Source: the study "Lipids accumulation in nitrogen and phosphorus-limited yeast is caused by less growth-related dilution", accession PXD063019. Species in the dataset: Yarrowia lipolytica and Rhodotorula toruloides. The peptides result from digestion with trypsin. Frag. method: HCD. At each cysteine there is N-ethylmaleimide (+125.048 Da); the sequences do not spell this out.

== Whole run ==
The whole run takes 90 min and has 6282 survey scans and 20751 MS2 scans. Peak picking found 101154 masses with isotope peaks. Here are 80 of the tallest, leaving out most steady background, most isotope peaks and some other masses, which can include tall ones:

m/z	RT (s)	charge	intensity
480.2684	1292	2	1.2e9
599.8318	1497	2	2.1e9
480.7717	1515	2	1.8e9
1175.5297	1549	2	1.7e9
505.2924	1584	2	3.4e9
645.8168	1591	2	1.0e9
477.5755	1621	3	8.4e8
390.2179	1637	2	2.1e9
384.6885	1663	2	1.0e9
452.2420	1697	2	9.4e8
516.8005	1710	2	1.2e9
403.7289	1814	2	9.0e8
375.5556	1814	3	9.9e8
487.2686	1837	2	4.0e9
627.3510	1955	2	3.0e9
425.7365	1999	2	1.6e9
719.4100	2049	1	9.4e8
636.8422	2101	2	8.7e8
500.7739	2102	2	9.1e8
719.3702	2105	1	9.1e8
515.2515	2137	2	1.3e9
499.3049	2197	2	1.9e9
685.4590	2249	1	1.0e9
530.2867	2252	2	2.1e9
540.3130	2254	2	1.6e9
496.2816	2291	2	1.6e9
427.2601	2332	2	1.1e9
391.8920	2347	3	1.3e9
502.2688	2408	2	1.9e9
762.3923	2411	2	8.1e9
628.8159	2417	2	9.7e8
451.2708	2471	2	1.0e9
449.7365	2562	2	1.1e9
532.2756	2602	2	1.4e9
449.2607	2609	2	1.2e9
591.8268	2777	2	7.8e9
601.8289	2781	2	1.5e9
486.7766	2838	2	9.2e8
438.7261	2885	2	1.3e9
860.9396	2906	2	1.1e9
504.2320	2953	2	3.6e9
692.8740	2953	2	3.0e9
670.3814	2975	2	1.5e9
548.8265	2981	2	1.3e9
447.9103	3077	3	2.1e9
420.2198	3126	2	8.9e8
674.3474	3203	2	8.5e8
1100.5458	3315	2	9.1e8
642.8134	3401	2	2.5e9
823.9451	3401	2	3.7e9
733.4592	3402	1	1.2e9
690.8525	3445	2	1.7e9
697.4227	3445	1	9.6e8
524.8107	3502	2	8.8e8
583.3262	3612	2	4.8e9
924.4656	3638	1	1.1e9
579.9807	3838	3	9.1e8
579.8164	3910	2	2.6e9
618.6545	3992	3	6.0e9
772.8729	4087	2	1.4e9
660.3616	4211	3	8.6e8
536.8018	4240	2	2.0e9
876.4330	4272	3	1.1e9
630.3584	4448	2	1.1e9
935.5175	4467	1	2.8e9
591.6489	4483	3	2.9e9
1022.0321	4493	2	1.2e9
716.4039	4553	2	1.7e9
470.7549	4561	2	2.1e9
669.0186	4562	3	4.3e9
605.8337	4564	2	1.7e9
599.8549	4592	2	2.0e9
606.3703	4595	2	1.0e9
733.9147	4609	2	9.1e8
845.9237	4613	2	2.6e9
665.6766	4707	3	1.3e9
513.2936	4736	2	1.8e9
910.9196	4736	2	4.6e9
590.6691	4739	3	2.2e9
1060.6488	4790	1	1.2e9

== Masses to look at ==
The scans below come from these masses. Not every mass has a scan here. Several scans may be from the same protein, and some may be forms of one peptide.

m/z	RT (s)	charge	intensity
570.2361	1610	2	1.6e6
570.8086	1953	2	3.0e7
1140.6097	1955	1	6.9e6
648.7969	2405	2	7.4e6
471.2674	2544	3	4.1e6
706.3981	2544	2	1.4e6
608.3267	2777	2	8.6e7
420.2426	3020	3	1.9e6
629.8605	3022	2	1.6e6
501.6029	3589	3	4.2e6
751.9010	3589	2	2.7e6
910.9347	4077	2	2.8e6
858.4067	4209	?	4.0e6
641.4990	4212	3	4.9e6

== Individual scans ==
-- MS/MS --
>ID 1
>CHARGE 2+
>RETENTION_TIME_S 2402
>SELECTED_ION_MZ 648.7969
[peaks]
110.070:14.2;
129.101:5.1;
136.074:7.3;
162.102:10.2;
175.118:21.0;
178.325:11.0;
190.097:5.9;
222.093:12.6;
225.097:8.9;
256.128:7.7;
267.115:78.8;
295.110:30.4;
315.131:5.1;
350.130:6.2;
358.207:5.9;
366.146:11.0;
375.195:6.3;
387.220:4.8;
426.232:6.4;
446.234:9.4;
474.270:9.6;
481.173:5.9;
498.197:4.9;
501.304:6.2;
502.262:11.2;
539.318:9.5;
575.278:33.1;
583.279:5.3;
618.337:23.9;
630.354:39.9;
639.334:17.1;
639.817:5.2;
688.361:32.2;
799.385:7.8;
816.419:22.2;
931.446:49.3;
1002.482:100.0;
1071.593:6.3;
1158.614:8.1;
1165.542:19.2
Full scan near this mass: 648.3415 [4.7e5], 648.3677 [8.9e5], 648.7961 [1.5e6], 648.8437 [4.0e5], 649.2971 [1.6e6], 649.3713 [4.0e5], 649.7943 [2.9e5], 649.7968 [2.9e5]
Peak identities: 136.074 = Imm-Y, 175.118 = y1, 267.115 = a2, 295.110 = b2, 315.131 = internal-ADQ, 366.146 = b3, 375.195 = y3, 446.234 = y4, 481.173 = b4, 575.278 = y5, 583.279 = y10(2+), 688.361 = y6, 799.385 = y7-NH3, 816.419 = y7, 931.446 = y8, 1002.482 = y9, 1165.542 = y10
Candidate: MYADQIEAAER - 99%

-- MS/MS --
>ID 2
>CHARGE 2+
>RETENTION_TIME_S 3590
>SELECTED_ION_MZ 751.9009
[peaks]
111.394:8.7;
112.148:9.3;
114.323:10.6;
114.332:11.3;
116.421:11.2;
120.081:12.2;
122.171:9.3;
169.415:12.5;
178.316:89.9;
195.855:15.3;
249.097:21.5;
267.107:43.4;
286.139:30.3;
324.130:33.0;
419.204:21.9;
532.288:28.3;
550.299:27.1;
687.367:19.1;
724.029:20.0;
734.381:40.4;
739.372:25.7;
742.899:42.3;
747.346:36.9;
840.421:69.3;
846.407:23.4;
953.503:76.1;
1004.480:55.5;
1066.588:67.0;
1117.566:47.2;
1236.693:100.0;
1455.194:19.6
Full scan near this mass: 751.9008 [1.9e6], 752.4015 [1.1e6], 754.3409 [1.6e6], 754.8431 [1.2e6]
Peak identities: 120.081 = Imm-F, 249.097 = b2-H2O, 267.107 = b2, 324.130 = b3, 419.204 = b4-H2O, 532.288 = b5-H2O, 550.299 = b5, 739.372 = y7, 742.899 = precursor-H2O(2+), 840.421 = y8, 953.503 = y9, 1066.588 = y10, 1236.693 = y12
Candidate: EHGLLITTFGTASR - 99%

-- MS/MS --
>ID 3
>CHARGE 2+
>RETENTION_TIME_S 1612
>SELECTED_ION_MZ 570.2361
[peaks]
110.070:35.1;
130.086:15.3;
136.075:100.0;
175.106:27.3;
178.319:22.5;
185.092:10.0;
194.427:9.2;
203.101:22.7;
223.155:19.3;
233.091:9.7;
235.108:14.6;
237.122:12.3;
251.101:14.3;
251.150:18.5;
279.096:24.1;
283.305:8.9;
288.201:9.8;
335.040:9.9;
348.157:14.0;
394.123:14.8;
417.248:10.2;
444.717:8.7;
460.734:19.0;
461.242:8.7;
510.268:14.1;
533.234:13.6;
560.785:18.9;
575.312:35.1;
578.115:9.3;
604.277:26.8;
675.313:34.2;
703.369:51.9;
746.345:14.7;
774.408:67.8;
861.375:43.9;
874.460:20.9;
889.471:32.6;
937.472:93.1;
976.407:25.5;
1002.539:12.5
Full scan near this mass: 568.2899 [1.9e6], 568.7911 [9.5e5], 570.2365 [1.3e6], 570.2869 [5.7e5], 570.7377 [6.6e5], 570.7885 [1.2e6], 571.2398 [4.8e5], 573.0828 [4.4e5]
Peak identities: 130.086 = y1-NH3, 136.075 = Imm-Y, 251.101 = a2, 279.096 = b2, 394.123 = b3, 533.234 = y4, 604.277 = y5, 675.313 = y6, 746.345 = y7, 861.375 = y8, 976.407 = y9
Candidate: YDDAAAACSK - 99%

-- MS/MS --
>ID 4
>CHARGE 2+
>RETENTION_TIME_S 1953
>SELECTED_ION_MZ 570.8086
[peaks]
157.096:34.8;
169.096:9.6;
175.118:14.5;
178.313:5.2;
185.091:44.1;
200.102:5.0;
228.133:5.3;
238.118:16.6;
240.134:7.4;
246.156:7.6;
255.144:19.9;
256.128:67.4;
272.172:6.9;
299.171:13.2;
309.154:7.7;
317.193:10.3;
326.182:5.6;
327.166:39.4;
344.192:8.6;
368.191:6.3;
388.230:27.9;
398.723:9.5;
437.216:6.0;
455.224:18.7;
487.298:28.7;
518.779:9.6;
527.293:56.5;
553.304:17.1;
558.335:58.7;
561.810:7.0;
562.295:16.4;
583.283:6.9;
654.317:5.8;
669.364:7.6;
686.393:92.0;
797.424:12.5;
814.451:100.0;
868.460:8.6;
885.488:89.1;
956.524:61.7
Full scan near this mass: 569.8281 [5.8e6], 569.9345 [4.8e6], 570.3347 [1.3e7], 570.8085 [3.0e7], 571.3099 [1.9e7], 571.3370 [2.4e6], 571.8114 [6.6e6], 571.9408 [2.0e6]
Peak identities: 175.118 = y1, 200.102 = b2, 246.156 = y2, 317.193 = y3, 398.723 = y9-NH3(2+), 561.810 = precursor-H2O(2+), 562.295 = precursor-NH3(2+)
Candidate: AQGAPAAGSLAAR - 90%

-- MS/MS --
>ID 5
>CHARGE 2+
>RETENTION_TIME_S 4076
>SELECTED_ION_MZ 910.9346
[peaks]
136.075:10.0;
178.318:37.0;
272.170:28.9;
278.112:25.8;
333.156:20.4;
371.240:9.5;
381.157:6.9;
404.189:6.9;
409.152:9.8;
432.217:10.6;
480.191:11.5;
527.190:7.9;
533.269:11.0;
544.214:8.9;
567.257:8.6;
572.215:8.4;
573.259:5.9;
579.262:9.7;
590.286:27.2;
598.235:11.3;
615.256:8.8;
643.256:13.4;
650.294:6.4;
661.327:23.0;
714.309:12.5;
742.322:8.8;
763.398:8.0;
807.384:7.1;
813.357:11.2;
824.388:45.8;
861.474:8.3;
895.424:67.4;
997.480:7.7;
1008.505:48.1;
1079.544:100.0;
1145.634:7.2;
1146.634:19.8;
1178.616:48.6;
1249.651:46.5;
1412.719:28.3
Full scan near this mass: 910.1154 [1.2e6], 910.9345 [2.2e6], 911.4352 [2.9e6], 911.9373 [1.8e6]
Peak identities: 136.075 = Imm-Y, 278.112 = b3, 381.157 = a4, 409.152 = b4, 432.217 = y4, 533.269 = y5, 572.215 = b5, 573.259 = y6-NH3, 590.286 = y6, 615.256 = a6, 643.256 = b6, 661.327 = y7, 742.322 = b7, 813.357 = b8, 824.388 = y8, 895.424 = y9, 997.480 = b10, 1008.505 = y10, 1079.544 = y11, 1178.616 = y12, 1249.651 = y13, 1412.719 = y14
Candidate: YGGMYAVALAYAGTGNNK - 99%

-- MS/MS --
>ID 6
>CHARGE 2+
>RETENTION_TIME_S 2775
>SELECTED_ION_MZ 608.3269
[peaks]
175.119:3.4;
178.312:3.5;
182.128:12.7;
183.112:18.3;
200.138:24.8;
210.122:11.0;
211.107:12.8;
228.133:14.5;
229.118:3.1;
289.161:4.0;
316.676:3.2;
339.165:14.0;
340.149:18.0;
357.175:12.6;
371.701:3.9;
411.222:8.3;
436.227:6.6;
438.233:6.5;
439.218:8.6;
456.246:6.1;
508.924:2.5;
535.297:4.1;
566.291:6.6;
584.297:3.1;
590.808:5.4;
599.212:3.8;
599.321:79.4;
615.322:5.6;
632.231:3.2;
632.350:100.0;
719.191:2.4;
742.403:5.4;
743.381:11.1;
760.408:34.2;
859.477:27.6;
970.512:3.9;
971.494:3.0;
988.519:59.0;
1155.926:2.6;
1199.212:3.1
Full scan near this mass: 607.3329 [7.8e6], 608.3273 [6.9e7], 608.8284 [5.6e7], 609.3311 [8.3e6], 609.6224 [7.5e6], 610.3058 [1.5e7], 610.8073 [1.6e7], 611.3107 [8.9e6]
Peak identities: 175.119 = y1, 200.138 = a2, 210.122 = b2-H2O, 211.107 = b2-NH3, 228.133 = b2, 229.118 = internal-VE, 289.161 = y2, 316.676 = y5(2+), 339.165 = b3-H2O, 340.149 = b3-NH3, 357.175 = b3, 436.227 = y3, 438.233 = b4-H2O, 439.218 = b4-NH3, 456.246 = b4, 535.297 = y4, 566.291 = b5-H2O, 584.297 = b5, 599.321 = precursor-H2O(2+), 615.322 = y5-NH3, 632.350 = y5, 743.381 = y6-NH3, 760.408 = y6, 859.477 = y7, 970.512 = y8-H2O, 971.494 = y8-NH3, 988.519 = y8
Candidate: QVEVQPVFNR - 99%

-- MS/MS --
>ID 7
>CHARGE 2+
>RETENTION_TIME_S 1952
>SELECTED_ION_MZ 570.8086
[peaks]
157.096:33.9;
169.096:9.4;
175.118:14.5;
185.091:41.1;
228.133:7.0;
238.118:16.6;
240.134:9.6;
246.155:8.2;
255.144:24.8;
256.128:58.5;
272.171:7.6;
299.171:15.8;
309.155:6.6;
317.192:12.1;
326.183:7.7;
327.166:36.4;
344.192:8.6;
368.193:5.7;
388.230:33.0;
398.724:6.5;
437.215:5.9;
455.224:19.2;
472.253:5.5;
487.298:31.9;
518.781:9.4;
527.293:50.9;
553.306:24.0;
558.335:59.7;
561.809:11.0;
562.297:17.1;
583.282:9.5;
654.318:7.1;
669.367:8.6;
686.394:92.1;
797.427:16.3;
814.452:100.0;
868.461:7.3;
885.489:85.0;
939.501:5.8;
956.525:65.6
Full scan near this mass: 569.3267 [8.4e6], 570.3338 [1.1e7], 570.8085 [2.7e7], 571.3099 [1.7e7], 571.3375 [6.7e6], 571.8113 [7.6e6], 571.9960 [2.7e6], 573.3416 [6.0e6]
Same precursor as scan 4 and at about the same time. Recurring here: that scan's y1, y2 and y3.
Peak identities: 175.118 = y1, 246.155 = y2, 317.192 = y3, 398.724 = y9-NH3(2+), 561.809 = precursor-H2O(2+), 562.297 = precursor-NH3(2+)
Candidate: AQGAPAAGSLAAR - 85%

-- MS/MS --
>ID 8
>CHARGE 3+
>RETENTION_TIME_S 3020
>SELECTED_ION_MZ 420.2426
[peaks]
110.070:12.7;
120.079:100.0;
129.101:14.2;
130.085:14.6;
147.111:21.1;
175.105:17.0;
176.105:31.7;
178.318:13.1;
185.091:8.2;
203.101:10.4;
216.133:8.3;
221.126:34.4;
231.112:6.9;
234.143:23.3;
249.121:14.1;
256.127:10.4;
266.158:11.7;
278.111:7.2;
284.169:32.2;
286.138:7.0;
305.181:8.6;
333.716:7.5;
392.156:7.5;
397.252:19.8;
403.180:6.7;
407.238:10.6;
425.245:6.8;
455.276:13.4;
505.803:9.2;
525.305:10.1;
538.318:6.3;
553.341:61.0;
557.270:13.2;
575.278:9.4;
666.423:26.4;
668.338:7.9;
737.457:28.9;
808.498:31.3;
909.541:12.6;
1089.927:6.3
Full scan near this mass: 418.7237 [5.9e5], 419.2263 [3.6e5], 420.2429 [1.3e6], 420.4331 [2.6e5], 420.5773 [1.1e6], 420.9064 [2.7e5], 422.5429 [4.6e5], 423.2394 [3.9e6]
Peak identities: 110.070 = Imm-H, 120.079 = Imm-F, 129.101 = y1-H2O, 130.085 = y1-NH3, 147.111 = y1, 175.105 = internal-TT-CO, 185.091 = internal-TT-H2O, 203.101 = internal-TT, 221.126 = a2, 231.112 = b2-H2O, 249.121 = b2, 266.158 = y2-H2O, 284.169 = y2, 333.716 = y6(2+), 397.252 = y3, 407.238 = internal-GVIH, 455.276 = y9(2+), 505.803 = y10(2+), 553.341 = y5, 575.278 = b6-H2O, 666.423 = y6, 737.457 = y7, 808.498 = y8, 909.541 = y9
Candidate: FTTTAALGVIHK - 99%

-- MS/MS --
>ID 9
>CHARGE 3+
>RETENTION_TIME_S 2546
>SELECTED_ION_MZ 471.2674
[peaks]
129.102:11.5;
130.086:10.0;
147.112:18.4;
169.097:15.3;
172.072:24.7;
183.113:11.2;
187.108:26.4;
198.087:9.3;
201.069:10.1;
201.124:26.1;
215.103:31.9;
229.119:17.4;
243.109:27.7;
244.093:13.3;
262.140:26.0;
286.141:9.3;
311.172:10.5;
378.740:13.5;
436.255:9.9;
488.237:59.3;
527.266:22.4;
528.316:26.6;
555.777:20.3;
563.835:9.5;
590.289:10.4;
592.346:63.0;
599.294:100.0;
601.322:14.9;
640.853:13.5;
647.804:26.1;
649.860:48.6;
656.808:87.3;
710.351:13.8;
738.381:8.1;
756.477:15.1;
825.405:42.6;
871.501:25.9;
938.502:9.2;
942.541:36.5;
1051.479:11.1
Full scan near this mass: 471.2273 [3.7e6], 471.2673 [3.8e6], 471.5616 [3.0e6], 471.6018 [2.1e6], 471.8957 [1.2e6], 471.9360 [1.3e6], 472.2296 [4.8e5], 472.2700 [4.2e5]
Peak identities: 129.102 = y1-H2O, 130.086 = y1-NH3, 147.112 = y1, 201.124 = a2, 229.119 = b2, 244.093 = internal-DGA, 286.141 = b3, 378.740 = y7(2+), 436.255 = y8(2+), 528.316 = y10(2+), 563.835 = y11(2+), 592.346 = y12(2+), 640.853 = y13-H2O(2+), 649.860 = y13(2+), 756.477 = y7, 871.501 = y8, 942.541 = y9
Candidate: LDGAIADGRPLSVK - 99%
Probable second peptide in the scan: VDSGDLSHLPEDK (3+, m/z 471.23): 215.103 = b2, 262.140 = y2, 488.237 = y4, 601.322 = y5, 738.381 = y6, 938.502 = y8

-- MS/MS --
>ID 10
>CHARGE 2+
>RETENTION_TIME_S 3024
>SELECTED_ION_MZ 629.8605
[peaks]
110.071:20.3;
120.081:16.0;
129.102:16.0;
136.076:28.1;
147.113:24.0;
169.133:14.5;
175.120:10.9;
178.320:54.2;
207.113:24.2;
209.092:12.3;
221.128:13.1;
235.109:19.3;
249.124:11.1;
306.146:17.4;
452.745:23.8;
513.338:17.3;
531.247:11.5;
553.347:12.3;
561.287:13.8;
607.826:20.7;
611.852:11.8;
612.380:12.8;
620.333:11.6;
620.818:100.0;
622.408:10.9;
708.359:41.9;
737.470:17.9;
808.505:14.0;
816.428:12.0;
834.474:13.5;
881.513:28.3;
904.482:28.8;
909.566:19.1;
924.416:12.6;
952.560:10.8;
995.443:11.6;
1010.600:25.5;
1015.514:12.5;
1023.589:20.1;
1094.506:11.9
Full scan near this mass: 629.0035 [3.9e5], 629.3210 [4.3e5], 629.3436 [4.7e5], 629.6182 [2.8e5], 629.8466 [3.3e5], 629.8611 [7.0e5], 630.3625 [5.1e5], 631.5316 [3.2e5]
Same neutral mass as scan 8, in a different charge state and at about the same time. Recurring here: that scan's b2, y1, y5, y7 and y8.
Peak identities: 110.071 = Imm-H, 120.081 = Imm-F, 129.102 = y1-H2O, 147.113 = y1, 221.128 = a2, 249.124 = b2, 553.347 = y5, 737.470 = y7, 808.505 = y8, 1010.600 = y10
Candidate: FTTTAALGVIHK - 99%

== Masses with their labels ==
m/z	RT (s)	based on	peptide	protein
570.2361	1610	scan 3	YDDAAAACSK	RRM domain-containing protein (A0A2T0A3G0)
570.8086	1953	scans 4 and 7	AQGAPAAGSLAAR	a variant or close relative of RRM domain-containing protein (A0A2T0A3G0)
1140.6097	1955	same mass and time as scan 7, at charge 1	AQGAPAAGSLAAR	a variant or close relative of RRM domain-containing protein (A0A2T0A3G0)
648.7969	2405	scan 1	MYADQIEAAER	RRM domain-containing protein (A0A2T0A3G0)
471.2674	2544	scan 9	LDGAIADGRPLSVK	RRM domain-containing protein (A0A2T0A3G0)
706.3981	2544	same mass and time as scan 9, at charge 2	LDGAIADGRPLSVK	RRM domain-containing protein (A0A2T0A3G0)
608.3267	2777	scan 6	QVEVQPVFNR	Cyclin-dependent protein kinase inhibitor (A0A0K3CLC3)
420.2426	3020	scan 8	FTTTAALGVIHK	26S proteasome regulatory subunit RPN2 (A0A0K3CFE6)
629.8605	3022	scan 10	FTTTAALGVIHK	26S proteasome regulatory subunit RPN2 (A0A0K3CFE6)
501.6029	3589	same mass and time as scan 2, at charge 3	EHGLLITTFGTASR	Cyclin-dependent protein kinase inhibitor (A0A0K3CLC3)
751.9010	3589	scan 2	EHGLLITTFGTASR	Cyclin-dependent protein kinase inhibitor (A0A0K3CLC3)
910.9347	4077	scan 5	YGGMYAVALAYAGTGNNK	26S proteasome regulatory subunit RPN2 (A0A0K3CFE6)
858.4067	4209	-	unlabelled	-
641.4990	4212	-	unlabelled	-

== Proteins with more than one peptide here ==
- Scans 1, 3, 4, 7 and 9: 4 peptides of RRM domain-containing protein (AAT19DRAFT_16471, A0A2T0A3G0) or of its close relatives.
- Scans 2 and 6: 2 peptides of Cyclin-dependent protein kinase inhibitor (FGENESH: predicted gene_7.247, A0A0K3CLC3). These scans cover residues 223-232 and 1097-1110 of its 1137 residues.
- Scans 5, 8 and 10: 2 peptides of 26S proteasome regulatory subunit RPN2 (FGENESH: predicted gene_3.233, A0A0K3CFE6). These scans cover residues 404-415 and 586-603 of its 1035 residues.